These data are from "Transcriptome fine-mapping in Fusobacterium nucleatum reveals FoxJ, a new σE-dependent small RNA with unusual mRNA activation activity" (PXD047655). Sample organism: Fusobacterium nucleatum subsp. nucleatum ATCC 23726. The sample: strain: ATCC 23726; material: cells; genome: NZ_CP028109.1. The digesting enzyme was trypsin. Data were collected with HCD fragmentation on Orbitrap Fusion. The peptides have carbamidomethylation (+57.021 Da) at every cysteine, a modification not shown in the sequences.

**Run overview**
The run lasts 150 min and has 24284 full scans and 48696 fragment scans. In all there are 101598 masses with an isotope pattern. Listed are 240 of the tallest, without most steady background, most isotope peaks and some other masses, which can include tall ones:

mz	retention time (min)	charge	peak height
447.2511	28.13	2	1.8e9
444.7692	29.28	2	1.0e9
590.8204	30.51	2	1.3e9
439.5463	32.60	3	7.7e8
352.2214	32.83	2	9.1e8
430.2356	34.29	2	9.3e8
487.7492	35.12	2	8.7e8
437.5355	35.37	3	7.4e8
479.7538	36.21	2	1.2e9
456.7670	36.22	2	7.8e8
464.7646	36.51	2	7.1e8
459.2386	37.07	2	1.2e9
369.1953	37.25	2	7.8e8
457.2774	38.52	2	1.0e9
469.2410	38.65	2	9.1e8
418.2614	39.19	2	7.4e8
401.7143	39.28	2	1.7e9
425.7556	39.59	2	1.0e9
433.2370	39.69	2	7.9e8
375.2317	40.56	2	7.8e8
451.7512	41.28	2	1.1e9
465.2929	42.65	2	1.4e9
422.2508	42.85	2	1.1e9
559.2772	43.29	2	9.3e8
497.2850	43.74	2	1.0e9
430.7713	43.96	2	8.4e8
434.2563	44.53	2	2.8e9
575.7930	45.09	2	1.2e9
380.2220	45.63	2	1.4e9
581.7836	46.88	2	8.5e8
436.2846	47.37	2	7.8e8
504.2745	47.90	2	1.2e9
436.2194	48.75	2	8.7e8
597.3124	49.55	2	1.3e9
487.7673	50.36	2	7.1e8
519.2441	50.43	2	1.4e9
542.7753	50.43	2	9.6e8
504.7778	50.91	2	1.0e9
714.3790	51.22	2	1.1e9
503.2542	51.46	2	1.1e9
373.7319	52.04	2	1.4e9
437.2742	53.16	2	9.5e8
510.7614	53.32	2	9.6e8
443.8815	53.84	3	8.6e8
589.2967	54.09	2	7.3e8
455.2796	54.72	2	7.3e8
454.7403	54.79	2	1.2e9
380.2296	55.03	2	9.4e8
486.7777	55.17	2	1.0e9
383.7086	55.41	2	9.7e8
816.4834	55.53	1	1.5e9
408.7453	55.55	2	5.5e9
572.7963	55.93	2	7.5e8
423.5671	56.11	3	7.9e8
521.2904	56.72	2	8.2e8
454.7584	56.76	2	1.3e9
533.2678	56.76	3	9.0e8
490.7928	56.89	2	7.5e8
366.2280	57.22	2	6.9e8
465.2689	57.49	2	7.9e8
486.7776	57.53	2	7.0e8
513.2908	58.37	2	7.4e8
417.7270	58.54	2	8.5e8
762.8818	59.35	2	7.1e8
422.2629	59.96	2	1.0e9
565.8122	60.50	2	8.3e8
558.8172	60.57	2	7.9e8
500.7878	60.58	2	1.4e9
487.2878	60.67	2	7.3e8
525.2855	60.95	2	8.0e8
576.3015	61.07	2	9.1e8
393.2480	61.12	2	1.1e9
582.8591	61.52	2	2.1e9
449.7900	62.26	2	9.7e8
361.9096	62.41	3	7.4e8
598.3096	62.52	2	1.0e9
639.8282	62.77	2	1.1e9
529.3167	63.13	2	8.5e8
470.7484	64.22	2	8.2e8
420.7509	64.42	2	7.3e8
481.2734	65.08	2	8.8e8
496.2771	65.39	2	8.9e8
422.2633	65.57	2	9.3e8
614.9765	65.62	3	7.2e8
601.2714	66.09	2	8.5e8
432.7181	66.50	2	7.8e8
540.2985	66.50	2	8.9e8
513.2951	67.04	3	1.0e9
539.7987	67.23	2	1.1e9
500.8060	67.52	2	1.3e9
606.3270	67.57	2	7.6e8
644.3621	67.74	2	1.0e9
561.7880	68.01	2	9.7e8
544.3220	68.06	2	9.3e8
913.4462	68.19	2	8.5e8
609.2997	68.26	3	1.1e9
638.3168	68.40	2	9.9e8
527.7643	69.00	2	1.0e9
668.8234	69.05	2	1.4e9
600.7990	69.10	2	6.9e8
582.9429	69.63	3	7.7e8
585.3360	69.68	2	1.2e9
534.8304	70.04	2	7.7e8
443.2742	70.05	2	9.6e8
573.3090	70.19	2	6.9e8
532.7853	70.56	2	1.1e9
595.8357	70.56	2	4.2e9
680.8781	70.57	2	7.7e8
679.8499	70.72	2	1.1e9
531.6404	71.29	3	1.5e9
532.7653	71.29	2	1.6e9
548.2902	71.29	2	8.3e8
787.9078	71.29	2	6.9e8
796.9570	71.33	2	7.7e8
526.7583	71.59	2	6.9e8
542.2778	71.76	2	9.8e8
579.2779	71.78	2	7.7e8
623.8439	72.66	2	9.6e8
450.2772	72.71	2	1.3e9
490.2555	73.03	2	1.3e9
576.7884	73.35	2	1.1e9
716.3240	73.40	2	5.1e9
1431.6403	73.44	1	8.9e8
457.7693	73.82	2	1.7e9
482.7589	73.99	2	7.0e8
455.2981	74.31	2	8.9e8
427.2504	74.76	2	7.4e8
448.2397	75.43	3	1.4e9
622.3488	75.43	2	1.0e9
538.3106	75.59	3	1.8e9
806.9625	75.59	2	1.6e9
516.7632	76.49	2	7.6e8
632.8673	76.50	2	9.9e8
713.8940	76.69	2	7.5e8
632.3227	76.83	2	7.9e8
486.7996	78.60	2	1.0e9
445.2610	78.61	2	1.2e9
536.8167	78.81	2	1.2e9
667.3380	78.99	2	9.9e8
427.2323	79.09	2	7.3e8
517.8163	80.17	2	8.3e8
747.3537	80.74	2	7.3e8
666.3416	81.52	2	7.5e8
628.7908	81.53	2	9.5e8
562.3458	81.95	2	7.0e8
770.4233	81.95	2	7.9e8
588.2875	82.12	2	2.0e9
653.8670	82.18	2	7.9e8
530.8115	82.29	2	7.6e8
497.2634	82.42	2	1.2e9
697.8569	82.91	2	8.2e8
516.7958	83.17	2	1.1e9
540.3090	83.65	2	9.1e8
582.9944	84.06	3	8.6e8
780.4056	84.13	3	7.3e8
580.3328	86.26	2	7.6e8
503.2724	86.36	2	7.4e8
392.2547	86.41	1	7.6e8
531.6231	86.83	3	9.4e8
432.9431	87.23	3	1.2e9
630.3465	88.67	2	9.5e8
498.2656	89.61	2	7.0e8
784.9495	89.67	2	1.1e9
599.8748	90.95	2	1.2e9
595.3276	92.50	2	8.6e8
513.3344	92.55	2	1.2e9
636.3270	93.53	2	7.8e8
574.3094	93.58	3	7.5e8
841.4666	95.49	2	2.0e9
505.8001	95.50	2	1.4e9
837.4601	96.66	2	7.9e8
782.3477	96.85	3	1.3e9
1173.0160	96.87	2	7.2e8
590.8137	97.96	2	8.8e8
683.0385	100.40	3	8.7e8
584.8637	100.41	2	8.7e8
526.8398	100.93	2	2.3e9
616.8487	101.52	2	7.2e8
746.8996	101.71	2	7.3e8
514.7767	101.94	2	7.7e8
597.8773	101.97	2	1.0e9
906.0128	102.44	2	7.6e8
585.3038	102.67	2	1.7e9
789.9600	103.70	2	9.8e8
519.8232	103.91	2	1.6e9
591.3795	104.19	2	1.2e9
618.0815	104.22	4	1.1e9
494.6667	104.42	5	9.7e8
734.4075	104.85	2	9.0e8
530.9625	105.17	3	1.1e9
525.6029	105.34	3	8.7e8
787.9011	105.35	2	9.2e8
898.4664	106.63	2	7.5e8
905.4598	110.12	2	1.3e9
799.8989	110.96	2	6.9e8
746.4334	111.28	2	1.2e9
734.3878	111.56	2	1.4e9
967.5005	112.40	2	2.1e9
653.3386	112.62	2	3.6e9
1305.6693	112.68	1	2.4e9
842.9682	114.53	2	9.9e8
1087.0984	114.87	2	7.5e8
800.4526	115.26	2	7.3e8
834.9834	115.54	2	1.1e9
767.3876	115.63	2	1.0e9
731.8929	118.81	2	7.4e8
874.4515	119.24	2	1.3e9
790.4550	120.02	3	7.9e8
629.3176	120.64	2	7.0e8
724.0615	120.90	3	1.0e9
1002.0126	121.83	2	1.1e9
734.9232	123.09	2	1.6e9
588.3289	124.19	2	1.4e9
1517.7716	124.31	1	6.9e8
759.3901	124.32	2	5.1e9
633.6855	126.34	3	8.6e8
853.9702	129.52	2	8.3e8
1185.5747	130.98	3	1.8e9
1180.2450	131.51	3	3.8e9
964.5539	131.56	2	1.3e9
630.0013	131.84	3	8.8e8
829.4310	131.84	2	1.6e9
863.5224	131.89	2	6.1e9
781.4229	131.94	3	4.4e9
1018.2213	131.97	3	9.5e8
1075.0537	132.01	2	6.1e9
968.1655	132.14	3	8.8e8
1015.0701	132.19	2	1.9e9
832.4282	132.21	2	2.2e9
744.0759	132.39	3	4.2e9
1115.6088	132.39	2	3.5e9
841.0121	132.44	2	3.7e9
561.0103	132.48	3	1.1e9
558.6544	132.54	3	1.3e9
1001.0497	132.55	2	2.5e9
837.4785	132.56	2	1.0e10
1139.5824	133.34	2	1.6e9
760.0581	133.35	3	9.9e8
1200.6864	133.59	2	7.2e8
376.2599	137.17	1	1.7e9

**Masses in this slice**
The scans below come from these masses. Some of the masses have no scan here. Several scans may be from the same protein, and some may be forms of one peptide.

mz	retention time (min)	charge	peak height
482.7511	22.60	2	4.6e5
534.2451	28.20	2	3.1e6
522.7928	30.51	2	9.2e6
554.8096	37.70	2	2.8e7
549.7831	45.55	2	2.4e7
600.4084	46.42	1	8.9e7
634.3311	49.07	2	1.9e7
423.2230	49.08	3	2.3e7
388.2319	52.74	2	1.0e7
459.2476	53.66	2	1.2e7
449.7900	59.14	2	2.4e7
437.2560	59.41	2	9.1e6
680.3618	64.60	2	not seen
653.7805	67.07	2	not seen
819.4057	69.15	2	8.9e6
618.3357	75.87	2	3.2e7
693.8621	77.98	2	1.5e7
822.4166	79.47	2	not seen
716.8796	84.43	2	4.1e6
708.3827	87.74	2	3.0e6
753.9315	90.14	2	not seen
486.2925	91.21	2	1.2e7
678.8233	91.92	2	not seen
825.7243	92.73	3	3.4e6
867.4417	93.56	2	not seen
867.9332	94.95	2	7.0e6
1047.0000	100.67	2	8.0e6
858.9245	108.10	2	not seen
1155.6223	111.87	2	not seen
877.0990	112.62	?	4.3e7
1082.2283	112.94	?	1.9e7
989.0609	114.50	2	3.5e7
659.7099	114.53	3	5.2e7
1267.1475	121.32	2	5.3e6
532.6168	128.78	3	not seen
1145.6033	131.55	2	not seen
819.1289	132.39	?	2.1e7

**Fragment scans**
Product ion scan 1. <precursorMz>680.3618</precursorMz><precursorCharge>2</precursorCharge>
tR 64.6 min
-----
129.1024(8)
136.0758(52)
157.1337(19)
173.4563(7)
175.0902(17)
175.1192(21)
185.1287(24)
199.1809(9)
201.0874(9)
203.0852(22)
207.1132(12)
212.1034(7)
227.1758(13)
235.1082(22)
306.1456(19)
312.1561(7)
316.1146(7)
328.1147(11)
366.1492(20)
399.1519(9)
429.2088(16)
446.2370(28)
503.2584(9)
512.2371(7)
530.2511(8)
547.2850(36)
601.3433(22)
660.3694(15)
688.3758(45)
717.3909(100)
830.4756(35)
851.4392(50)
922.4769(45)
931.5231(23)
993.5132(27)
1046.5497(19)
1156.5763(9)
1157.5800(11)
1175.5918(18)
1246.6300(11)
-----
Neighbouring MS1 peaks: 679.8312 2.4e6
Peptide call: IAEDTLGITPSSR
Estimated probability: 99%
Source protein: DNA polymerase III subunit gamma/tau (dnaX, D5RCU7)
Peak assignments:
  717.3909 y7
  547.2850 y5
  830.4756 y8
  446.2370 y4
  185.1287 b2
  931.5231 y9
  175.1192 y1
  157.1337 a2
  1046.5497 y10
  1175.5918 y11
  429.2088 y4-NH3
  660.3694 y6
  1246.6300 y12
  1157.5800 y11-H2O
  201.0874 int. AE
  530.2511 b5
  316.1146 int. AED
  512.2371 b5-H2O
Probably mixed in: MAYAAYSGGAAGIR/2 at m/z 679.83, with b2 203.0852, b3 366.1492, y7 601.3433, y8 688.3758, y9 851.4392, y10 922.4769, y11 993.5132, y12 1156.5763

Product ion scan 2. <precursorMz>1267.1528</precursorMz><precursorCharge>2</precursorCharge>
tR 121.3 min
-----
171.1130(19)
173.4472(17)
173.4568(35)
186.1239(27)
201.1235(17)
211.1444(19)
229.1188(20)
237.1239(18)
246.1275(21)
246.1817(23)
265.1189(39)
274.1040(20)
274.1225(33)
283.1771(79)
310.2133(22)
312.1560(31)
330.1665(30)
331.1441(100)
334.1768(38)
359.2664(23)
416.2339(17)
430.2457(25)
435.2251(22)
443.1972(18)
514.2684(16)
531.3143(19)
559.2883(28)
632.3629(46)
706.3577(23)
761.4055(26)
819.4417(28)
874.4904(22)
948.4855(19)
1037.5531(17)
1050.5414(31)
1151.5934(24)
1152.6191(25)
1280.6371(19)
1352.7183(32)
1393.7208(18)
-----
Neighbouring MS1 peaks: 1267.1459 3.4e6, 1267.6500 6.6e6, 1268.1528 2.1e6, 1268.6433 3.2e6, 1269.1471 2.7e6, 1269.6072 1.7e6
Peptide call: GLYTPGKFEFLENYLETGDLVK
Estimated probability: 99%
Source protein: Penicillin-binding protein, 1A family (HMPREF0397_2079, D5RFU4)
Peak assignments:
  283.1771 int. PGK
  632.3629 y6
  334.1768 b3
  559.2883 int. PGKFE
  761.4055 y7
  430.2457 int. PGKF
  1151.5934 y10
  246.1817 y2
  359.2664 y3
  706.3577 int. PGKFEF
  435.2251 b4
  874.4904 y8
  274.1040 int. TGD
  531.3143 y5
  1280.6371 y11
  171.1130 b2
  1393.7208 y12
  1037.5531 y9
  514.2684 b5-H2O

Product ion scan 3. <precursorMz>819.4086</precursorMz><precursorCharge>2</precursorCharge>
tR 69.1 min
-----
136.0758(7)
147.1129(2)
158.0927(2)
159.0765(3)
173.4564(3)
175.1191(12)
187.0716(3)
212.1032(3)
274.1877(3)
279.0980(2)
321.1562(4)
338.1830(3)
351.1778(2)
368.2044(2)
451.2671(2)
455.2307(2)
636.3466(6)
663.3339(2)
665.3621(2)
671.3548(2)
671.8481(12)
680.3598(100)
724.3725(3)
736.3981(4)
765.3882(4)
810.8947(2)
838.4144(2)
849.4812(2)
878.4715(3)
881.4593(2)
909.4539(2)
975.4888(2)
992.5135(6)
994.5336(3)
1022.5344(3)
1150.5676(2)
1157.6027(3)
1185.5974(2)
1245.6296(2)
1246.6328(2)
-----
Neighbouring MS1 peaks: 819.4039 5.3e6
Peptide call: YDPNRNLENALYR
Estimated probability: 99%
Source protein: Penicillin-binding protein, 1A family (HMPREF0397_2079, D5RFU4)
Peak assignments:
  680.3598 y11++
  175.1191 y1
  671.8481 y11-NH3++
  136.0758 Imm-Y
  636.3466 y5
  992.5135 y8
  321.1562 y2-NH3
  765.3882 y6
  724.3725 int. PNRNLE
  878.4715 y7
  212.1032 int. PN
  338.1830 y2
  368.2044 int. PNR
  1246.6328 y10-NH3 isotope
  671.3548 y11-H2O++
  158.0927 y1-NH3
  1245.6296 y10-NH3
  810.8947 precursor-NH3++
  451.2671 y3
  975.4888 y8-NH3
  279.0980 b2

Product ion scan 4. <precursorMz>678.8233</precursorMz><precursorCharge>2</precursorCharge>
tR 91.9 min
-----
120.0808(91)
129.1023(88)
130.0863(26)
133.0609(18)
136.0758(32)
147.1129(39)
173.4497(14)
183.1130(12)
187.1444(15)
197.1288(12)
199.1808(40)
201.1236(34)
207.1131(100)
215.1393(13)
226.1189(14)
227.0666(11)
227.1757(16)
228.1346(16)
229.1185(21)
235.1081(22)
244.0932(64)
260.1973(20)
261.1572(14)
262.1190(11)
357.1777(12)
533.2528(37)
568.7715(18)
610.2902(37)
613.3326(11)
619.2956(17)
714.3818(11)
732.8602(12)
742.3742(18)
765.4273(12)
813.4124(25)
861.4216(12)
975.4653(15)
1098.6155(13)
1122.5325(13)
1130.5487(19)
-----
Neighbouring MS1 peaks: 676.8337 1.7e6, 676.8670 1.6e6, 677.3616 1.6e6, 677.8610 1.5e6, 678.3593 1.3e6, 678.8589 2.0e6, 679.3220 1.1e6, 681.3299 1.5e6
Peptide call: SFFNEDDLEIK
Estimated probability: 99%
Source protein: DNA polymerase III subunit gamma/tau (dnaX, D5RCU7)
Peak assignments:
  207.1131 a2
  120.0808 Imm-F
  129.1023 y1-H2O
  147.1129 y1
  130.0863 y1-NH3
  235.1081 b2
  260.1973 y2
  975.4653 y8
  1122.5325 y9
  861.4216 y7

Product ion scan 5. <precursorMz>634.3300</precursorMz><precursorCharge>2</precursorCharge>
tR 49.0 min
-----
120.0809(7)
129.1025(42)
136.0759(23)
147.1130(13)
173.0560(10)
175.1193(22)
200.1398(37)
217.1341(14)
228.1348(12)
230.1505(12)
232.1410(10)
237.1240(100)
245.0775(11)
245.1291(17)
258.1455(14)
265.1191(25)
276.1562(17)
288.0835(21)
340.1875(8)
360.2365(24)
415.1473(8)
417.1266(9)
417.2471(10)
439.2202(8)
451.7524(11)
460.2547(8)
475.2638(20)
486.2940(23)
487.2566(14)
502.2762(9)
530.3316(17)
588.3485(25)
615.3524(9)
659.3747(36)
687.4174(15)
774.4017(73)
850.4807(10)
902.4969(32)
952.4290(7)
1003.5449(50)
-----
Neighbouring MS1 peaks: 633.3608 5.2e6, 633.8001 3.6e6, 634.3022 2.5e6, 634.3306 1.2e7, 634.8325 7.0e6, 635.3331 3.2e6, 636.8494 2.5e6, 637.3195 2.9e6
Peptide call: TYTKDEILER
Estimated probability: 99%
Source protein: Penicillin-binding protein, 1A family (HMPREF0397_2079, D5RFU4)
Peak assignments:
  237.1240 a2
  774.4017 y6
  1003.5449 y8
  659.3747 y5
  902.4969 y7
  265.1191 b2
  136.0759 Imm-Y
  175.1193 y1
  530.3316 y4
  230.1505 int. TK
  245.0775 int. DE
  451.7524 y7++
  417.2471 y3
  502.2762 y8++

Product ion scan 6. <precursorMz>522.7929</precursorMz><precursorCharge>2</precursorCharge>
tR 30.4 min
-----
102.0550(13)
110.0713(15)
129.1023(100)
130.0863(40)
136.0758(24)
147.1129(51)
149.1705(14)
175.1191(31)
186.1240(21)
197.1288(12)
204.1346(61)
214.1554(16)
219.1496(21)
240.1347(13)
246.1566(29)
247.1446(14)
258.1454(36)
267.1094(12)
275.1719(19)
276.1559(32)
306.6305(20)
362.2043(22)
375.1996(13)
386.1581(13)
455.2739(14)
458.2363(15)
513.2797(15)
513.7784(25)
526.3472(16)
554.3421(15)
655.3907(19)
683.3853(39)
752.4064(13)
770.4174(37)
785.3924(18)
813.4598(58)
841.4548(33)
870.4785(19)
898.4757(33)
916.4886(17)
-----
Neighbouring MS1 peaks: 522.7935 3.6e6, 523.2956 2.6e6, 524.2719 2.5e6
Peptide call: GRLQVESAGK
Estimated probability: 99%
Source protein: Penicillin-binding protein, 1A family (HMPREF0397_2079, D5RFU4)
Peak assignments:
  129.1023 y1-H2O
  204.1346 y2
  813.4598 a8
  147.1129 y1
  130.0863 y1-NH3
  683.3853 b6
  770.4174 b7
  258.1454 y3-NH3
  898.4757 b9
  841.4548 b8
  362.2043 y4
  186.1240 y2-H2O
  870.4785 a9
  275.1719 y3
  655.3907 a6
  526.3472 a5
  554.3421 b5
  455.2739 b4
  102.0550 Imm-E
  752.4064 b7-H2O

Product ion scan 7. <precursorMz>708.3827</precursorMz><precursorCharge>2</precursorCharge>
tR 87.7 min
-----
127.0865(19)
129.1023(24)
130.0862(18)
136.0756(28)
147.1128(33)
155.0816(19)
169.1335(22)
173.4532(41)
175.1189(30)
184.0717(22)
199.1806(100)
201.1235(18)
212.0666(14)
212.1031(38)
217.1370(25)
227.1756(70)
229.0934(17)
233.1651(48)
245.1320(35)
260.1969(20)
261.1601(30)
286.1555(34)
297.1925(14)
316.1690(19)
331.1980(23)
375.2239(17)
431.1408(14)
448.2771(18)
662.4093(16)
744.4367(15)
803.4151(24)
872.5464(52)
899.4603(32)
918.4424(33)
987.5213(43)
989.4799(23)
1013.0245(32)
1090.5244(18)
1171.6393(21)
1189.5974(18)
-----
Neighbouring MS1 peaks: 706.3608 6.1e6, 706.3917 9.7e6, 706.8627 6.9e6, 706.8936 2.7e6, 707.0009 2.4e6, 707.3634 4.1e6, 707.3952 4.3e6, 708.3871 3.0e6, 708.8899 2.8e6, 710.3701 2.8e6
Peptide call: LIVTAN(deam)GEEIDLK
Estimated probability: 99%
Source protein: DNA polymerase III subunit gamma/tau (dnaX, D5RCU7)
Peak assignments:
  199.1806 a2
  227.1756 b2
  918.4424 y8
  147.1128 y1
  803.4151 y7
  129.1023 y1-H2O
  989.4799 y9
  260.1969 y2
  1090.5244 y10
  1189.5974 y11
  130.0862 y1-NH3
  375.2239 y3
  431.1408 int. N(deam)GEE

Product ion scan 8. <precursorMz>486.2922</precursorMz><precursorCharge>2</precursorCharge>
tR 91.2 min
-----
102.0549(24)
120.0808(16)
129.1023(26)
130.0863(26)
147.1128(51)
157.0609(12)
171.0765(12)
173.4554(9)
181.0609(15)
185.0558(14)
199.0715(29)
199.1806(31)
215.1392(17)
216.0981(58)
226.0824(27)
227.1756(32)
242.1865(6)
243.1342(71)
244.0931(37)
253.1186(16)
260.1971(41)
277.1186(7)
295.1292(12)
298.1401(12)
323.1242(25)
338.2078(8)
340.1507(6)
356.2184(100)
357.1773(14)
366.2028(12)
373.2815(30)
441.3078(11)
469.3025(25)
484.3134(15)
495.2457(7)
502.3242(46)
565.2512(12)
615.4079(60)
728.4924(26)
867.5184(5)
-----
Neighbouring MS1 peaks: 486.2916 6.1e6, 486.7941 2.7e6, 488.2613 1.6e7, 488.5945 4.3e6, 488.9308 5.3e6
Peptide call: NEILEILK
Estimated probability: 50%
Not ruled out: NELIELIK, 50%
The sequence fits with Ile and with Leu.
Source protein: DUF4357 domain-containing protein (HMPREF0397_1328, D5RDP3)
Peak assignments (first sequence):
  356.2184 int. EIL
  243.1342 int. EI
  615.4079 y5
  216.0981 a2
  147.1128 y1
  502.3242 y4
  260.1971 y2
  244.0931 b2
  227.1756 int. IL
  199.1806 int. IL-CO
  373.2815 y3
  226.0824 b2-H2O
  130.0863 y1-NH3
  129.1023 y1-H2O
  728.4924 y6
  469.3025 int. ILEI
  102.0549 Imm-E
  215.1392 int. EI-CO
  484.3134 y4-H2O
  357.1773 b3
  338.2078 int. EIL-H2O
  340.1507 b3-NH3
  242.1865 y2-H2O

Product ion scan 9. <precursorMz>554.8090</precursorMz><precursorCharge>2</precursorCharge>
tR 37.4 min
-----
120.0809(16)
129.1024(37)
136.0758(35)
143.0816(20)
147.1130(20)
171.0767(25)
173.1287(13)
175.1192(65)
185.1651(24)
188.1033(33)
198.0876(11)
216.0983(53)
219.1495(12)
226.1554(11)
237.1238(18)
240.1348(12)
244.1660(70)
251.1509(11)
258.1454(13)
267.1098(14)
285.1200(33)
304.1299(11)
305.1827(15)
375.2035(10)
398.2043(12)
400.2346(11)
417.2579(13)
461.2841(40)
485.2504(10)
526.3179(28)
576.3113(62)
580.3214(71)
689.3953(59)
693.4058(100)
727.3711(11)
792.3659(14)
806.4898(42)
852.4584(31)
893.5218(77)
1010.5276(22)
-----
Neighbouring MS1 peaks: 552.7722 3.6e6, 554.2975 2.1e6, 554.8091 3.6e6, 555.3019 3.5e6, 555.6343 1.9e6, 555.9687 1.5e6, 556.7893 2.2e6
Peptide call: NTSIIYNKR
Estimated probability: 99%
Source protein: Penicillin-binding protein, 1A family (HMPREF0397_2079, D5RFU4)
Peak assignments:
  693.4058 y5
  893.5218 y7
  580.3214 y4
  175.1192 y1
  216.0983 b2
  806.4898 y6
  136.0758 Imm-Y
  188.1033 a2
  285.1200 b3-H2O
  417.2579 y3
  398.2043 b4-H2O
  198.0876 b2-H2O
  400.2346 y3-NH3
Probably mixed in: VGTYIDSAKR/2 at m/z 555.30, with b3 258.1454, y4 461.2841, y5 576.3113, y6 689.3953, y7 852.4584, y9 1010.5276

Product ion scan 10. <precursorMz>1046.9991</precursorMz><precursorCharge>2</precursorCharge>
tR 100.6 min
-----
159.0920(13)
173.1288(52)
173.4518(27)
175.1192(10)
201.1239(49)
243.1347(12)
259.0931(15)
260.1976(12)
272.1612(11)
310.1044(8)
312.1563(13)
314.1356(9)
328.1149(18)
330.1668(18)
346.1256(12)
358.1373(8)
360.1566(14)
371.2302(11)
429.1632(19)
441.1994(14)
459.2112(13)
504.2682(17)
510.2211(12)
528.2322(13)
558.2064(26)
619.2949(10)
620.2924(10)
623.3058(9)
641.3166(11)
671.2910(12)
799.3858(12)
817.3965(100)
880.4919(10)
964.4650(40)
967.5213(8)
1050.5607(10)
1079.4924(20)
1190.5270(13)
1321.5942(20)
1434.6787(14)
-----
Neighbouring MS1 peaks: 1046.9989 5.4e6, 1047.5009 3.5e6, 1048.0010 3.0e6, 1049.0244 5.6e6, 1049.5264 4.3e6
Peptide call: SLEESLLNQDFPTDDELK
Estimated probability: 99%
Source protein: DUF4357 domain-containing protein (HMPREF0397_1328, D5RDP3)
Peak assignments:
  817.3965 y7
  173.1288 a2
  201.1239 b2
  964.4650 y8
  558.2064 int. PTDDE
  1321.5942 y11
  1079.4924 y9
  429.1632 int. PTDD
  328.1149 int. EES-H2O
  330.1668 b3
  504.2682 y4
  259.0931 int. EE
  1434.6787 y12
  441.1994 b4-H2O
  360.1566 int. DFP
  1190.5270 y10-NH3
  459.2112 b4
  312.1563 b3-H2O
  528.2322 b5-H2O
  260.1976 y2
  671.2910 int. PTDDEL
  346.1256 int. EES
  243.1347 int. LE
  799.3858 y7-H2O
  641.3166 b6-H2O
  371.2302 y3-H2O
  619.2949 y5
  314.1356 int. PTD
  358.1373 int. NQD

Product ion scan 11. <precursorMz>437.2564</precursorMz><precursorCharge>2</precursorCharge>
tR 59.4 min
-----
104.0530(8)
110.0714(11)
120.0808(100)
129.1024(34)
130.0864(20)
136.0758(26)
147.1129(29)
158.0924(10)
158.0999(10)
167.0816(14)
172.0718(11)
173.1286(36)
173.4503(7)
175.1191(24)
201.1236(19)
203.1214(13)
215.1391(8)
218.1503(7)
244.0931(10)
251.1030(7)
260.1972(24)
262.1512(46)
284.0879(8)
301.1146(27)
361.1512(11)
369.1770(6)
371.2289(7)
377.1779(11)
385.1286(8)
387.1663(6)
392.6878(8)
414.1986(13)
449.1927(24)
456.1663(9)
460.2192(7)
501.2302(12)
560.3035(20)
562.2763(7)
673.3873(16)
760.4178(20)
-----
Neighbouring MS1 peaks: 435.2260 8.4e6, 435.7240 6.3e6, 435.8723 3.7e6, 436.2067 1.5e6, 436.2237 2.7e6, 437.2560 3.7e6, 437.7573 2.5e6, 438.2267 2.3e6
Peptide call: ISLGNEIK
Estimated probability: 99%
Source protein: DUF4357 domain-containing protein (HMPREF0397_1328, D5RDP3)
Peak assignments:
  173.1286 a2
  129.1024 y1-H2O
  147.1129 y1
  301.1146 int. GNE
  260.1972 y2
  760.4178 y7
  560.3035 y5
  130.0864 y1-NH3
  201.1236 b2
  673.3873 y6
  414.1986 int. LGNE
  371.2289 b4

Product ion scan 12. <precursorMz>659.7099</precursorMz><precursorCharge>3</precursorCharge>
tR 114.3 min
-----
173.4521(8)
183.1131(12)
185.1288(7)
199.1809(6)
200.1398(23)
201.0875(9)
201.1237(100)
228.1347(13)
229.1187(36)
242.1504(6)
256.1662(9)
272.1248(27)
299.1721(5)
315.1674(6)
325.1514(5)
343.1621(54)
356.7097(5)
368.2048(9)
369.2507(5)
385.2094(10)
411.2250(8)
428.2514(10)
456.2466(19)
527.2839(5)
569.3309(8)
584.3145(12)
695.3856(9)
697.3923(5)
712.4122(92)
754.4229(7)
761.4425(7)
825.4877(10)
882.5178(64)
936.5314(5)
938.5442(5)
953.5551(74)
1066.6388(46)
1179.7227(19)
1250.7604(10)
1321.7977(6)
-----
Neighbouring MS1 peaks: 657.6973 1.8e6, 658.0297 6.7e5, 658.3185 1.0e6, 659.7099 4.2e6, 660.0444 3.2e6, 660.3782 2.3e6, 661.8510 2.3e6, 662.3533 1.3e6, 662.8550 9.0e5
Peptide call: DLNIAEAALLAGIPNRPTK
Estimated probability: 99%
Source protein: Penicillin-binding protein, 1A family (HMPREF0397_2079, D5RFU4)
Peak assignments:
  201.1237 a2
  712.4122 y6
  953.5551 y9
  882.5178 y8
  343.1621 b3
  1066.6388 y10
  229.1187 b2
  272.1248 int. AEA
  200.1398 int. LN-CO
  1179.7227 y11
  456.2466 b4
  228.1347 int. LN
  385.2094 int. IAEA
  1250.7604 y12
  428.2514 a4
  201.0875 int. AE
  256.1662 int. AAL
  368.2048 int. PNR
  695.3856 y6-NH3
  185.1288 int. IA
  761.4425 y15++
  1321.7977 y13
  242.1504 int. LAG
  315.1674 a3
  356.7097 y6++
  936.5314 y9-NH3
  325.1514 b3-H2O
  369.2507 int. AALL
  527.2839 b5
  299.1721 int. NIA

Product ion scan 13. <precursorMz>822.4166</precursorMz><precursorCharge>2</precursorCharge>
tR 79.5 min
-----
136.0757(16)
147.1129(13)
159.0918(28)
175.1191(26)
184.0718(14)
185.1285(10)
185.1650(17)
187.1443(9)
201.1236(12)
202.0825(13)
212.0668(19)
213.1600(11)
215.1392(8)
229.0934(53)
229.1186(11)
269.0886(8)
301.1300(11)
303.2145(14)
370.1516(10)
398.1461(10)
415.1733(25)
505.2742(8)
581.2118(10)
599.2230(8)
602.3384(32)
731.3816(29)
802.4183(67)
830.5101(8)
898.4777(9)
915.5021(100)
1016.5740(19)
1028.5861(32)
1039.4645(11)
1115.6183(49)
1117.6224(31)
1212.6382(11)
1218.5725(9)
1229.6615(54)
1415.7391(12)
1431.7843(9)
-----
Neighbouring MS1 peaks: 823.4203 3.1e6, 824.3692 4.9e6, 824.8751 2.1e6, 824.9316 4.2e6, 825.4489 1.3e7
Peptide call: NNWNSILAEANNKR
Estimated probability: 99%
Source protein: DNA polymerase III subunit gamma/tau (dnaX, D5RCU7)
Peak assignments:
  915.5021 y8
  802.4183 y7
  1229.6615 y11
  229.0934 b2
  1115.6183 y10
  1028.5861 y9
  602.3384 y5
  731.3816 y6
  159.0918 Imm-W
  175.1191 y1
  415.1733 b3
  212.0668 b2-NH3
  184.0718 int. NS-H2O
  303.2145 y2
  202.0825 int. NS
  201.1236 int. SI
  1415.7391 y12
  1212.6382 y11-NH3
  301.1300 int. NW
  398.1461 b3-NH3
  185.1285 int. LA
  898.4777 y8-NH3
  599.2230 b5-NH3

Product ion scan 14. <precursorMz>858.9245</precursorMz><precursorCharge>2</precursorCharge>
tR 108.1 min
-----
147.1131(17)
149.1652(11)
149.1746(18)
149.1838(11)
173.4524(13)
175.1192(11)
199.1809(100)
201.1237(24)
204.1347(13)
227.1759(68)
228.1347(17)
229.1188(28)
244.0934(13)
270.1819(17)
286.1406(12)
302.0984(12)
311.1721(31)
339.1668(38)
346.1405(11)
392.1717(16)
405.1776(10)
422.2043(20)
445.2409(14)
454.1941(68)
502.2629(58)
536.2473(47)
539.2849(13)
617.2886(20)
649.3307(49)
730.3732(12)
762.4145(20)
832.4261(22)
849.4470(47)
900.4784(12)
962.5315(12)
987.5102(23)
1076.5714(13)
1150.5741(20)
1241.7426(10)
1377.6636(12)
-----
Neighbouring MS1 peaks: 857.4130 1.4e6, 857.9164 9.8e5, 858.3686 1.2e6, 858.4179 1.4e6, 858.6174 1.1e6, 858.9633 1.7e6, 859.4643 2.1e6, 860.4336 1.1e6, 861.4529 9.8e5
Peptide call: (pyro)-QNIDIYSGLLDGPNSK
Estimated probability: 99%
Source protein: Penicillin-binding protein, 1A family (HMPREF0397_2079, D5RFU4)
Peak assignments:
  454.1941 b4
  502.2629 y5
  339.1668 b3
  311.1721 a3
  987.5102 y10
  1150.5741 y11
  617.2886 y6
  147.1131 y1
  445.2409 y4
  730.3732 y7
  900.4784 y9
  286.1406 int. LDG

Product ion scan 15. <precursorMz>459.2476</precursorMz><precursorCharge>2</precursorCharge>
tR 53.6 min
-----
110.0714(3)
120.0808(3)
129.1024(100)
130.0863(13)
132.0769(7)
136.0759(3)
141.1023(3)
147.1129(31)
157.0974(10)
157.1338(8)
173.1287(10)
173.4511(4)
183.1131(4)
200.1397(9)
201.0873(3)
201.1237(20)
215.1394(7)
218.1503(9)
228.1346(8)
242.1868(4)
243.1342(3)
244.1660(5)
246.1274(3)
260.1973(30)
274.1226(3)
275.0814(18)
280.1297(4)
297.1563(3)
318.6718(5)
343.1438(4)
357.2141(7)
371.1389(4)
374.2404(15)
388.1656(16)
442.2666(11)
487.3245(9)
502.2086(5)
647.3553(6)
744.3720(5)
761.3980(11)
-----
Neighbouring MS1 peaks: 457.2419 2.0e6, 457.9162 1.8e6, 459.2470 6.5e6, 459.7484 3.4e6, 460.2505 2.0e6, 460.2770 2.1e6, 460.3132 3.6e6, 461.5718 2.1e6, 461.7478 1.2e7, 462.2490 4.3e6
Peptide call: GVNCLNLK
Estimated probability: 99%
Source protein: DNA polymerase III subunit gamma/tau (dnaX, D5RCU7)
Peak assignments:
  129.1024 a2
  147.1129 y1
  260.1973 y2
  275.0814 int. NC
  388.1656 int. NCL
  374.2404 y3
  130.0863 y1-NH3
  761.3980 y6
  157.0974 b2
  487.3245 y4
  200.1397 int. LN-CO
  228.1346 int. LN
  357.2141 y3-NH3
  647.3553 y5
  744.3720 y6-NH3
  502.2086 int. NCLN
  244.1660 y4++
  242.1868 y2-H2O
  274.1226 int. CL
  246.1274 int. CL-CO

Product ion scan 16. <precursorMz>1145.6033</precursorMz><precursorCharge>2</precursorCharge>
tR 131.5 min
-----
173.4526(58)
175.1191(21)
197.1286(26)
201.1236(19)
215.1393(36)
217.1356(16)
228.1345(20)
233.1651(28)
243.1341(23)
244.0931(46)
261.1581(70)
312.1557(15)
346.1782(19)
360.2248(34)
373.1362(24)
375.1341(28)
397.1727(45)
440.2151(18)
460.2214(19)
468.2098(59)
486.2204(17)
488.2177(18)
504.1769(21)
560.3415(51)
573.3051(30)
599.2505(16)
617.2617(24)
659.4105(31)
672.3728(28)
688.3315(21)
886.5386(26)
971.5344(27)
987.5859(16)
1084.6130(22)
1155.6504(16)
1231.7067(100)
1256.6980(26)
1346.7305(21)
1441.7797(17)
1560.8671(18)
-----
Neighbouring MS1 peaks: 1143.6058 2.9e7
Peptide call: EIN(deam)GAMITLDPFTGGIVSIVGGK
Estimated probability: 95%
Source protein: Penicillin-binding protein, 1A family (HMPREF0397_2079, D5RFU4)
Peak assignments:
  1231.7067 y13
  261.1581 y3
  468.2098 b5-H2O
  560.3415 y6
  244.0931 int. N(deam)GA
  397.1727 b4-H2O
  215.1393 a2
  360.2248 y4
  659.4105 y7
  573.3051 int. PFTGGI
  375.1341 int. N(deam)GAM
  886.5386 y10
  617.2617 b6
  243.1341 b2
  1346.7305 y14
  228.1345 int. GGI
  346.1782 int. MIT
  460.2214 int. PFTGG
  201.1236 int. SI
  1560.8671 y16
  486.2204 b5
  599.2505 b6-H2O
  987.5859 y11

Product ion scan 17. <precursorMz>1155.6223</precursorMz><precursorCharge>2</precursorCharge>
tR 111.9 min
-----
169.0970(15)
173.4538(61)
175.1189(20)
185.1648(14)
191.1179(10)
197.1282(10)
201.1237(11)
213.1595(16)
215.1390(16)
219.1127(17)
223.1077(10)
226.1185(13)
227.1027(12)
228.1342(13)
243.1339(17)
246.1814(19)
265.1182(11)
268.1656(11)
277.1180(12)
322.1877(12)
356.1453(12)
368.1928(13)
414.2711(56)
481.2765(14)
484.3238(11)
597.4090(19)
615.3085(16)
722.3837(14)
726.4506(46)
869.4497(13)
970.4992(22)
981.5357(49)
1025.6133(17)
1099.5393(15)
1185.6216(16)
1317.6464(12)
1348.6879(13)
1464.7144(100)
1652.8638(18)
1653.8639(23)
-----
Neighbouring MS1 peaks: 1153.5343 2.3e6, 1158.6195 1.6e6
Peptide call: YTYNSTLVNSLNLSLNVPAVK
Estimated probability: 60%
Source protein: Penicillin-binding protein, 1A family (HMPREF0397_2079, D5RFU4), if the peptide is right
Peak assignments:
  414.2711 y4
  246.1814 y2
  265.1182 b2

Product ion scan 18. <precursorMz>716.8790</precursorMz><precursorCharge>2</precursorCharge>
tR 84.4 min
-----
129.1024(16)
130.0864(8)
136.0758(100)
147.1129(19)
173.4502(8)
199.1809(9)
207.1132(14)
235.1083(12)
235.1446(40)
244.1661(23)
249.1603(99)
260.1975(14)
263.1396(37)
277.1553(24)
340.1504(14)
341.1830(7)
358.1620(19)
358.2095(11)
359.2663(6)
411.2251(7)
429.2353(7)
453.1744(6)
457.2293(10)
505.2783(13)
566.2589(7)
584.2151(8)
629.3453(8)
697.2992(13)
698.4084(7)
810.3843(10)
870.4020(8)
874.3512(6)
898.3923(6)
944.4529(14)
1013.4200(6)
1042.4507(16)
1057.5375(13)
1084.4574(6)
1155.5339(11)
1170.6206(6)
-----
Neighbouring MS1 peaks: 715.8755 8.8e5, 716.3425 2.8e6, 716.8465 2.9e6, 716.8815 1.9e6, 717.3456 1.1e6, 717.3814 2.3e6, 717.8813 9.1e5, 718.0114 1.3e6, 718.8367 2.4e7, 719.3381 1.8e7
Peptide call: VYIIDEAHMLTK
Estimated probability: 90%
Source protein: DNA polymerase III subunit gamma/tau (dnaX, D5RCU7)
Peak assignments:
  136.0758 Imm-Y
  235.1446 a2
  263.1396 b2
  358.1620 int. IDE
  147.1129 y1
  129.1024 y1-H2O
  944.4529 y8
  340.1504 int. IDE-H2O
  1057.5375 y9
  358.2095 b3-H2O
  130.0864 y1-NH3
  629.3453 y5
  1170.6206 y10
  453.1744 int. DEAH

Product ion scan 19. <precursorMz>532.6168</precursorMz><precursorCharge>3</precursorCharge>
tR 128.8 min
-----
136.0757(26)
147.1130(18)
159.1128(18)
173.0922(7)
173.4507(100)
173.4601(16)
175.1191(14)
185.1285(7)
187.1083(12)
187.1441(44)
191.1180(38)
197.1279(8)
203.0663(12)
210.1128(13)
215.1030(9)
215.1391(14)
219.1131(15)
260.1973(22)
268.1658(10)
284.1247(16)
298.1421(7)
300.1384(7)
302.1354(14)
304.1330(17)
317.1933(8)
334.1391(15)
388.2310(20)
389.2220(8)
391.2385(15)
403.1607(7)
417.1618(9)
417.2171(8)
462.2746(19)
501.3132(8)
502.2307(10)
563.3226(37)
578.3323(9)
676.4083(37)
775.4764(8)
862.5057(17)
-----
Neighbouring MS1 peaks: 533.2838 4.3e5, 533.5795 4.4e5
Peptide call: AFDSVDVSVITAMLK
Estimated probability: 99%
Source protein: Penicillin-binding protein, 1A family (HMPREF0397_2079, D5RFU4)
Peak assignments:
  191.1180 a2
  563.3226 y5
  676.4083 y6
  260.1973 y2
  462.2746 y4
  147.1130 y1
  862.5057 y8
  304.1330 int. TAM
  284.1247 int. DSV-H2O
  334.1391 b3
  219.1131 b2
  391.2385 y3
  302.1354 int. DSV
  502.2307 b5-H2O
  417.1618 int. DSVD
  775.4764 y7
  417.2171 int. ITAM
  403.1607 b4-H2O

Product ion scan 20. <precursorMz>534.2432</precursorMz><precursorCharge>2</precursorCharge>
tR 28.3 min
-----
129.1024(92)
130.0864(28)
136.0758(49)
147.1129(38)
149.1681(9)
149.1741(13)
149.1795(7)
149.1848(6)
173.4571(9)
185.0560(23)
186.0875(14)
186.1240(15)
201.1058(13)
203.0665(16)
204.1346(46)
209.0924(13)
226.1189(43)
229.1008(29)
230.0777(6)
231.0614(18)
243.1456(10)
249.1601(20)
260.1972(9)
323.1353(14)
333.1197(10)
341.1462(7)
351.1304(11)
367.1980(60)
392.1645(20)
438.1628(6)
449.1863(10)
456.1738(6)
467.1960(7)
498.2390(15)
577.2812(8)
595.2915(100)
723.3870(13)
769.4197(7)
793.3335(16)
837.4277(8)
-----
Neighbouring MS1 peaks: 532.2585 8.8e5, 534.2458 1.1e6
Peptide call: DDNKPMYGK
Estimated probability: 99%
Source protein: Penicillin-binding protein, 1A family (HMPREF0397_2079, D5RFU4)
Peak assignments:
  595.2915 y5
  129.1024 y1-H2O
  367.1980 y3
  136.0758 Imm-Y
  204.1346 y2
  147.1129 y1
  229.1008 int. PM
  130.0864 y1-NH3
  392.1645 int. PMY
  231.0614 b2
  203.0665 a2
  186.1240 y2-H2O
  498.2390 y4
  201.1058 int. PM-CO
  723.3870 y6
  449.1863 int. PMYG
  243.1456 int. NK
  837.4277 y7
  230.0777 int. DN
  456.1738 b4-NH3

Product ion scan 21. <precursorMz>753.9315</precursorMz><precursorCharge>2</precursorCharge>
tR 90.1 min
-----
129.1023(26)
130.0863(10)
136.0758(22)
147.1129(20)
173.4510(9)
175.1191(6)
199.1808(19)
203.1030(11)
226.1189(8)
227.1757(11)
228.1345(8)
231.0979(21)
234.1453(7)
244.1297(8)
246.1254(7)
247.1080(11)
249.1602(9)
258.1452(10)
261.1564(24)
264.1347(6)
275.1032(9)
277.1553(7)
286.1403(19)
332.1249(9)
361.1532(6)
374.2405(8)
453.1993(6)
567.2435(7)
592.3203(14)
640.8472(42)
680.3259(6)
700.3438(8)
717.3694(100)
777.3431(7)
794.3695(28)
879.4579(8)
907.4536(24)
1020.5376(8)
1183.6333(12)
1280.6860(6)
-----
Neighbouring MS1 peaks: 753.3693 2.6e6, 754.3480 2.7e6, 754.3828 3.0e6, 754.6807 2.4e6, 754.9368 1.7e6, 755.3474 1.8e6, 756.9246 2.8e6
Peptide call: LLPPEENLNILNK
Estimated probability: 99%
Source protein: DUF4357 domain-containing protein (HMPREF0397_1328, D5RDP3)
Peak assignments:
  640.8472 y11++
  129.1023 y1-H2O
  261.1564 y2
  147.1129 y1
  199.1808 a2
  592.3203 y10++
  1183.6333 y10
  227.1757 b2
  130.0863 y1-NH3
  374.2405 y3
  244.1297 y2-NH3
  1020.5376 b9
  567.2435 int. PPEEN
  1280.6860 y11
  680.3259 int. PPEENL
  453.1993 int. PPEE

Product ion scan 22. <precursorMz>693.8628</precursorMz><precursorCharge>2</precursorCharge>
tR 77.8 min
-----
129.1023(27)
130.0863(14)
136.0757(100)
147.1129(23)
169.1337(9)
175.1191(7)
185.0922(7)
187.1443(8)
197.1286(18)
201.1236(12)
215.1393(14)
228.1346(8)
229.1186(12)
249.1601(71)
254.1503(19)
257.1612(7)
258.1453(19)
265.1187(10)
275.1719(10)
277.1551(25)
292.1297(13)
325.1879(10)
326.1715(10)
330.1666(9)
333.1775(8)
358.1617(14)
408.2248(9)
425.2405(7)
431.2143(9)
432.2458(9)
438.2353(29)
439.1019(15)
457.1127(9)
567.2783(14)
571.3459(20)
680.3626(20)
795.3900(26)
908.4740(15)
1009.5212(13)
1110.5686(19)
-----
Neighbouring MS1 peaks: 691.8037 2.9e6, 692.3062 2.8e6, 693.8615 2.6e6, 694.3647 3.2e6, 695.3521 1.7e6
Peptide call: IYTTIDLEYQK
Estimated probability: 99%
Source protein: Penicillin-binding protein, 1A family (HMPREF0397_2079, D5RFU4)
Peak assignments:
  136.0757 Imm-Y
  249.1601 a2
  438.2353 y3
  129.1023 y1-H2O
  795.3900 y6
  277.1551 b2
  147.1129 y1
  680.3626 y5
  1110.5686 y9
  258.1453 y2-NH3
  197.1286 int. TI-H2O
  908.4740 y7
  130.0863 y1-NH3
  215.1393 int. TI
  567.2783 y4
  358.1617 int. DLE
  292.1297 int. YQ
  1009.5212 y8
  201.1236 int. ID-CO
  229.1186 int. ID
  275.1719 y2
  265.1187 int. YT
  330.1666 int. TID
  431.2143 int. TTID
  187.1443 int. TI-CO
  257.1612 y2-H2O

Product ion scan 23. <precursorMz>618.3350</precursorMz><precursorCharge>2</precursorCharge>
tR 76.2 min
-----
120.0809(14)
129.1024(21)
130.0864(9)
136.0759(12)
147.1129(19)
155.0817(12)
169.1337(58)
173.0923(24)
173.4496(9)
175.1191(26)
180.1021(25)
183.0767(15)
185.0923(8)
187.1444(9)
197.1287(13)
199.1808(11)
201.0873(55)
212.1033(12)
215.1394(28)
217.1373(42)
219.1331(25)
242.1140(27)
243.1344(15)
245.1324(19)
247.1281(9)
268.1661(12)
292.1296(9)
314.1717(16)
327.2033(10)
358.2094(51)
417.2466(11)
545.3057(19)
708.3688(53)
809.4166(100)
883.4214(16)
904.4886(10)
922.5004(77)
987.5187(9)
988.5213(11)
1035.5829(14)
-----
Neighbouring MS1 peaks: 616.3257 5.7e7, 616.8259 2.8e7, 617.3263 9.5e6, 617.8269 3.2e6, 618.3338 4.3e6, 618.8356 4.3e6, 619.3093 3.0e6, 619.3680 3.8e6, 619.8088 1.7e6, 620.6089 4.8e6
Peptide call: EAILTYQIER
Estimated probability: 99%
Source protein: Penicillin-binding protein, 1A family (HMPREF0397_2079, D5RFU4)
Peak assignments:
  809.4166 y6
  922.5004 y7
  201.0873 b2
  708.3688 y5
  215.1394 int. LT
  175.1191 y1
  173.0923 a2
  545.3057 y4
  314.1717 b3
  243.1344 int. IE
  183.0767 b2-H2O
  1035.5829 y8
  197.1287 int. LT-H2O
  136.0759 Imm-Y
  417.2466 y3
  904.4886 y7-H2O
  187.1444 int. LT-CO
  292.1296 int. YQ

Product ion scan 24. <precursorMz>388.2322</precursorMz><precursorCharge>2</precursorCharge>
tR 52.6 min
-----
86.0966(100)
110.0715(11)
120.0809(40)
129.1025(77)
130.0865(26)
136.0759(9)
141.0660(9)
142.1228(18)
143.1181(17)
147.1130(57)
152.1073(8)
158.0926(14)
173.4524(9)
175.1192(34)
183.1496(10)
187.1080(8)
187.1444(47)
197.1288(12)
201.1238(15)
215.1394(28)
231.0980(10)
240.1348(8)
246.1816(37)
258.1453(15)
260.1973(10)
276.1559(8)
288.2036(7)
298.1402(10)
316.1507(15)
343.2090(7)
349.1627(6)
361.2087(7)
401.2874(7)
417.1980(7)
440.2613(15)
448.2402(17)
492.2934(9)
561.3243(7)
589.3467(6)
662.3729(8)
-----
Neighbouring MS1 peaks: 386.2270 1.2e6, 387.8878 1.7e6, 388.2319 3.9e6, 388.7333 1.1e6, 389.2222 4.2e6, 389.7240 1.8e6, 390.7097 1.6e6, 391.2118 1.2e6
Peptide call: LTISDVK
Estimated probability: 98%
Source protein: DNA polymerase III subunit gamma/tau (dnaX, D5RCU7)
Peak assignments:
  86.0966 Imm-L/I
  129.1025 y1-H2O
  147.1130 y1
  187.1444 a2
  246.1816 y2
  215.1394 b2
  130.0865 y1-NH3
  448.2402 y4
  316.1507 int. ISD
  201.1238 int. IS
  197.1288 b2-H2O
  298.1402 int. ISD-H2O
  662.3729 y6
  561.3243 y5
  361.2087 y3
  417.1980 int. TISD

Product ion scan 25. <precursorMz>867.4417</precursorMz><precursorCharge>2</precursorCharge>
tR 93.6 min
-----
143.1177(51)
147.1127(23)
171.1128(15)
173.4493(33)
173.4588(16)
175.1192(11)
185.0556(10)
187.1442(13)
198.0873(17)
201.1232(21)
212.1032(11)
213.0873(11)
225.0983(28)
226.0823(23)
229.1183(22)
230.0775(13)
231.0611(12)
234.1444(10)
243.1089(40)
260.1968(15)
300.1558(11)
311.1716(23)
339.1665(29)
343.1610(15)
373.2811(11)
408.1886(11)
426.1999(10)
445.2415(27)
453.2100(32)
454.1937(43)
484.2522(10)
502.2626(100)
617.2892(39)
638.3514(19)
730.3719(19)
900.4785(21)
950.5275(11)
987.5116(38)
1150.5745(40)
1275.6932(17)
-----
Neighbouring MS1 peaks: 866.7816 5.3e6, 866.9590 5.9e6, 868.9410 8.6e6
Relative to scan 14, the neutral mass is about 17.03 Da heavier. Shared peaks include that scan's y1, y4, y5, y6, y7, y9, y10 and y11.
Peptide call: QNIDIYSGLLDGPNSK
Estimated probability: 99%
Source protein: Penicillin-binding protein, 1A family (HMPREF0397_2079, D5RFU4)
Peak assignments:
  502.2626 y5
  143.1177 int. GL-CO
  454.1937 b4-NH3
  243.1089 b2
  1150.5745 y11
  617.2892 y6
  987.5116 y10
  453.2100 b4-H2O
  339.1665 b3-NH3
  225.0983 b2-H2O
  445.2415 y4
  147.1127 y1
  226.0823 b2-NH3
  229.1183 int. ID
  201.1232 int. ID-CO
  900.4785 y9
  730.3719 y7
  171.1128 int. GL
  343.1610 int. NID
  212.1032 int. PN
  484.2522 y5-H2O
  234.1444 y2

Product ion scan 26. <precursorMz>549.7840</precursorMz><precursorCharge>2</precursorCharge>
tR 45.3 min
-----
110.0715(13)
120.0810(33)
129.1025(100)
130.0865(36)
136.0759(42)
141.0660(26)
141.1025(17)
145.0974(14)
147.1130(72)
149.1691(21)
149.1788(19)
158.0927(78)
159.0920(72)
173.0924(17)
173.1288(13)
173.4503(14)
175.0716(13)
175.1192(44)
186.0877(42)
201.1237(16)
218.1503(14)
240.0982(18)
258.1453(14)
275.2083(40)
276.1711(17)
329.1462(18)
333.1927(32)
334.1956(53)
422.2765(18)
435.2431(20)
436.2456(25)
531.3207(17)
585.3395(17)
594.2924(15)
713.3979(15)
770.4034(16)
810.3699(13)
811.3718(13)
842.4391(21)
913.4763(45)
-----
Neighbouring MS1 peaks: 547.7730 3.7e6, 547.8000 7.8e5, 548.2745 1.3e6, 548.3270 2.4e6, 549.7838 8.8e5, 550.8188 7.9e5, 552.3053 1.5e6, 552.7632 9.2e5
Peptide call: NAAEQYFKK
Estimated probability: 99%
Source protein: Penicillin-binding protein, 1A family (HMPREF0397_2079, D5RFU4)
Peak assignments:
  129.1025 y1-H2O
  158.0927 a2
  147.1130 y1
  913.4763 y7
  136.0759 Imm-Y
  186.0877 b2
  275.2083 y2
  130.0865 y1-NH3
  120.0810 Imm-F
  842.4391 y6
  329.1462 int. AEQ
  422.2765 y3
  240.0982 b3-NH3
  276.1711 int. FK
  585.3395 y4
  713.3979 y5

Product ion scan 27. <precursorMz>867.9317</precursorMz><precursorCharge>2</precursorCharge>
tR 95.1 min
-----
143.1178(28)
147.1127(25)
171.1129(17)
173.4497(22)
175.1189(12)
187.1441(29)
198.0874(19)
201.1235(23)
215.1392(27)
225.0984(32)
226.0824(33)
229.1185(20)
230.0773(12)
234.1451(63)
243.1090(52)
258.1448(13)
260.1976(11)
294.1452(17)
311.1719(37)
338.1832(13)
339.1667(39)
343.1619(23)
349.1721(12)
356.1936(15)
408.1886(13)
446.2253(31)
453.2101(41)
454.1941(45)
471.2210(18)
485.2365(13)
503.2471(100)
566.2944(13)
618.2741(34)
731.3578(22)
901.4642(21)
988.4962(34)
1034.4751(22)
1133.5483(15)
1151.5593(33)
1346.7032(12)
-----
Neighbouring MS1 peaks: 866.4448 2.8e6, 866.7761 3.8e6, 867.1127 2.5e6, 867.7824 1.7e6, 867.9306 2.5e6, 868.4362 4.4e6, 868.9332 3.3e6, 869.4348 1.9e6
Relative to scan 25, the neutral mass is about 0.98 Da heavier. The peaks in common include scan 25's b2, y1 and y2. Moved by the same mass: that scan's y4 to 446.2253, y5 to 503.2471, y6 to 618.2741, y7 to 731.3578, y9 to 901.4642.
Peptide call: QNIDIYSGLLDGPN(deam)SK
Estimated probability: 99%
Source protein: Penicillin-binding protein, 1A family (HMPREF0397_2079, D5RFU4)
Peak assignments:
  503.2471 y5
  234.1451 y2
  243.1090 b2
  454.1941 b4-NH3
  453.2101 b4-H2O
  339.1667 b3-NH3
  618.2741 y6
  988.4962 y10
  226.0824 b2-NH3
  1151.5593 y11
  225.0984 b2-H2O
  446.2253 y4
  143.1178 int. GL-CO
  147.1127 y1
  343.1619 int. NID
  201.1235 int. ID-CO
  731.3578 y7
  901.4642 y9
  229.1185 int. ID
  471.2210 b4
  171.1129 int. GL
  1133.5483 y11-H2O
  356.1936 b3
  338.1832 b3-H2O
  566.2944 b5-H2O
  485.2365 y5-H2O
  258.1448 int. SGL
  349.1721 y3

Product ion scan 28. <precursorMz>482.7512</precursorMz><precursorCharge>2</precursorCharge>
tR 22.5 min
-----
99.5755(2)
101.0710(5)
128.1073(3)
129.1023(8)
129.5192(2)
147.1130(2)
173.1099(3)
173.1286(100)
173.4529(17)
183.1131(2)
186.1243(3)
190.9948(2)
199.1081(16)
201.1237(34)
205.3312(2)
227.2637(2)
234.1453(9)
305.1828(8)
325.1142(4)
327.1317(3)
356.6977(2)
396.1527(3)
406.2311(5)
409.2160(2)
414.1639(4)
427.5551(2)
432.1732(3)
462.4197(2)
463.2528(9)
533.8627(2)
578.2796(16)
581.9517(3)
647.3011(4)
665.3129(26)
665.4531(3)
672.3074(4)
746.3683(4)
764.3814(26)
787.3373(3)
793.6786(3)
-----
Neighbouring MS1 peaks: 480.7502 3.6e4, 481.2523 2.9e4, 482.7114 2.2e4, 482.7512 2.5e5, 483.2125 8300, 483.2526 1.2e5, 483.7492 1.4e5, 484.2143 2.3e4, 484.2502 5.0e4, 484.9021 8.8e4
Peptide call: TVVSN(deam)GTASK
Estimated probability: 99%
Source protein: Penicillin-binding protein, 1A family (HMPREF0397_2079, D5RFU4)
Peak assignments:
  173.1286 a2
  201.1237 b2
  665.3129 y7
  764.3814 y8
  578.2796 y6
  463.2528 y5
  234.1453 y2
  305.1828 y3
  129.1023 y1-H2O
  406.2311 y4
  746.3683 y8-H2O
  647.3011 y7-H2O
  183.1131 b2-H2O
  147.1130 y1

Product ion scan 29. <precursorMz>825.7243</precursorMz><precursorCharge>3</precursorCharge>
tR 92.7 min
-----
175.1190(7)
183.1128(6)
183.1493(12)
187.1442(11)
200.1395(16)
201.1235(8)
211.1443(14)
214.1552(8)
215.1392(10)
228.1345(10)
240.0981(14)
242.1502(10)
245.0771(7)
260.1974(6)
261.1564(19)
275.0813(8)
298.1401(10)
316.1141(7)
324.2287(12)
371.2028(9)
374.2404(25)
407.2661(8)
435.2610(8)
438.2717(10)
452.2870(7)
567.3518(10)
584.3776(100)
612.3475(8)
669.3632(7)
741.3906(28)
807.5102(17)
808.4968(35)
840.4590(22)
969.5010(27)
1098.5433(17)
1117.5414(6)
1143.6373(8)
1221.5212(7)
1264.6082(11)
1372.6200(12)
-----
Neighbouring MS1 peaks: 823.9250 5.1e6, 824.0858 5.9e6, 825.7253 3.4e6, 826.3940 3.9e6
Peptide call: EQYDEALAYKFELENEENIK
Estimated probability: 60%
Source protein: Penicillin-binding protein, 1A family (HMPREF0397_2079, D5RFU4), if the peptide is right
Peak assignments:
  374.2404 y3
  240.0981 b2-H2O
  1264.6082 y10
  1117.5414 y9
  260.1974 y2
Probably mixed in: RVDQIEVEECNLF/2 at m/z 825.89, with b3 371.2028, b5 612.3475, b6 741.3906, b7 840.4590, b8 969.5010, b9 1098.5433, b11 1372.6200

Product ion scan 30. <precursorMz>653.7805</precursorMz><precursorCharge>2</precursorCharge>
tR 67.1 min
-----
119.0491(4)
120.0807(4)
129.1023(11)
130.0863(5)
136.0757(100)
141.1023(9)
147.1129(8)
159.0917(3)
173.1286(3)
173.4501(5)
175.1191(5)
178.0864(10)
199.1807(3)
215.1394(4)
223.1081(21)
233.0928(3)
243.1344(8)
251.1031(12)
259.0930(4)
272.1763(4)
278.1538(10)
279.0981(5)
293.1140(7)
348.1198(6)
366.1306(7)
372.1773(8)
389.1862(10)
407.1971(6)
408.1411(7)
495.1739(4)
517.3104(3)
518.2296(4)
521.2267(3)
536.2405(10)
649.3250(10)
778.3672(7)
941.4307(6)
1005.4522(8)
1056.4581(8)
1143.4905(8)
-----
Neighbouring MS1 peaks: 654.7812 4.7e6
Peptide call: YSDYELEEMK
Estimated probability: 99%
Source protein: DUF4357 domain-containing protein (HMPREF0397_1328, D5RDP3)
Peak assignments:
  136.0757 Imm-Y
  223.1081 a2
  251.1031 b2
  129.1023 y1-H2O
  536.2405 y4
  278.1538 y2
  649.3250 y5
  389.1862 y3-H2O
  147.1129 y1
  1143.4905 y9
  1056.4581 y8
  372.1773 int. ELE
  243.1344 int. EL
  778.3672 y6
  408.1411 int. DYE
  366.1306 b3
  293.1140 int. YE
  407.1971 y3
  941.4307 y7
  348.1198 b3-H2O
  279.0981 int. DY
  130.0863 y1-NH3
  259.0930 int. EE
  215.1394 int. EL-CO
  495.1739 int. SDYE
  518.2296 y4-H2O
  233.0928 b2-H2O
  521.2267 int. DYEL

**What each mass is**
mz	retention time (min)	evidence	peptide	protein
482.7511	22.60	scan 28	TVVSN(deam)GTASK	Penicillin-binding protein, 1A family (D5RFU4)
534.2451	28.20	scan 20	DDNKPMYGK	Penicillin-binding protein, 1A family (D5RFU4)
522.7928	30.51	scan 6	GRLQVESAGK	Penicillin-binding protein, 1A family (D5RFU4)
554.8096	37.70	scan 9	NTSIIYNKR	Penicillin-binding protein, 1A family (D5RFU4)
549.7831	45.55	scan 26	NAAEQYFKK	Penicillin-binding protein, 1A family (D5RFU4)
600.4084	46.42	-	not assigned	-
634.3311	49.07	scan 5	TYTKDEILER	Penicillin-binding protein, 1A family (D5RFU4)
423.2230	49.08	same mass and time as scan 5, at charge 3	TYTKDEILER	Penicillin-binding protein, 1A family (D5RFU4)
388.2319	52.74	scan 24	LTISDVK	dnaX
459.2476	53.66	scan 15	GVNCLNLK	dnaX
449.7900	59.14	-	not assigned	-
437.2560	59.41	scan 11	ISLGNEIK	DUF4357 domain-containing protein (D5RDP3)
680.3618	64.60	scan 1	IAEDTLGITPSSR	dnaX
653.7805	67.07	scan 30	YSDYELEEMK	DUF4357 domain-containing protein (D5RDP3)
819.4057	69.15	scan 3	YDPNRNLENALYR	Penicillin-binding protein, 1A family (D5RFU4)
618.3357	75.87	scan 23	EAILTYQIER	Penicillin-binding protein, 1A family (D5RFU4)
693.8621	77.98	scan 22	IYTTIDLEYQK	Penicillin-binding protein, 1A family (D5RFU4)
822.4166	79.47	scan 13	NNWNSILAEANNKR	dnaX
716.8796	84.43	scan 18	VYIIDEAHMLTK	dnaX
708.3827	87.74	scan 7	LIVTAN(deam)GEEIDLK	dnaX
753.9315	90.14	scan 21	LLPPEENLNILNK	DUF4357 domain-containing protein (D5RDP3)
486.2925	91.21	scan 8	NEILEILK (I or L uncertain)	DUF4357 domain-containing protein (D5RDP3)
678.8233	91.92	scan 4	SFFNEDDLEIK	dnaX
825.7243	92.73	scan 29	EQYDEALAYKFELENEENIK (uncertain)	Penicillin-binding protein, 1A family (D5RFU4), if the peptide is right
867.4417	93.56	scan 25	QNIDIYSGLLDGPNSK	Penicillin-binding protein, 1A family (D5RFU4)
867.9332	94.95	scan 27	QNIDIYSGLLDGPN(deam)SK	Penicillin-binding protein, 1A family (D5RFU4)
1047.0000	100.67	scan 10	SLEESLLNQDFPTDDELK	DUF4357 domain-containing protein (D5RDP3)
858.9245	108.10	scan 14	(pyro)-QNIDIYSGLLDGPNSK	Penicillin-binding protein, 1A family (D5RFU4)
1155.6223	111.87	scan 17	YTYNSTLVNSLNLSLNVPAVK (uncertain)	Penicillin-binding protein, 1A family (D5RFU4), if the peptide is right
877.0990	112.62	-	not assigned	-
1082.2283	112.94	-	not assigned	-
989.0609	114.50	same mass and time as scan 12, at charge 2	DLNIAEAALLAGIPNRPTK	Penicillin-binding protein, 1A family (D5RFU4)
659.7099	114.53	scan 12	DLNIAEAALLAGIPNRPTK	Penicillin-binding protein, 1A family (D5RFU4)
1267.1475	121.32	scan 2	GLYTPGKFEFLENYLETGDLVK	Penicillin-binding protein, 1A family (D5RFU4)
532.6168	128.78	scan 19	AFDSVDVSVITAMLK	Penicillin-binding protein, 1A family (D5RFU4)
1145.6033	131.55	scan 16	EIN(deam)GAMITLDPFTGGIVSIVGGK	Penicillin-binding protein, 1A family (D5RFU4)
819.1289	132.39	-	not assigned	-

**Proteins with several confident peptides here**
- Scans 1, 4, 7, 13, 15, 18 and 24: 7 peptides of DNA polymerase III subunit gamma/tau (dnaX, D5RCU7). These scans cover residues 60-67, 122-133, 224-249, 375-395 and 445-455 of its 484 residues.
- Scans 2, 3, 5, 6, 9, 12, 14, 16, 19, 20, 22, 23, 25, 26, 27 and 28: 14 peptides of Penicillin-binding protein, 1A family (HMPREF0397_2079, D5RFU4). These scans cover residues 145-164, 180-188, 192-223, 264-272, 306-316, 332-354, 514-538, 582-590, 612-649 and 656-665 of its 750 residues. Scans 17 and 29 may belong here too.
- Scans 8, 10, 11, 21 and 30: 5 peptides of DUF4357 domain-containing protein (HMPREF0397_1328, D5RDP3). These scans cover residues 126-138, 248-255, 353-360, 399-416 and 472-481 of its 671 residues.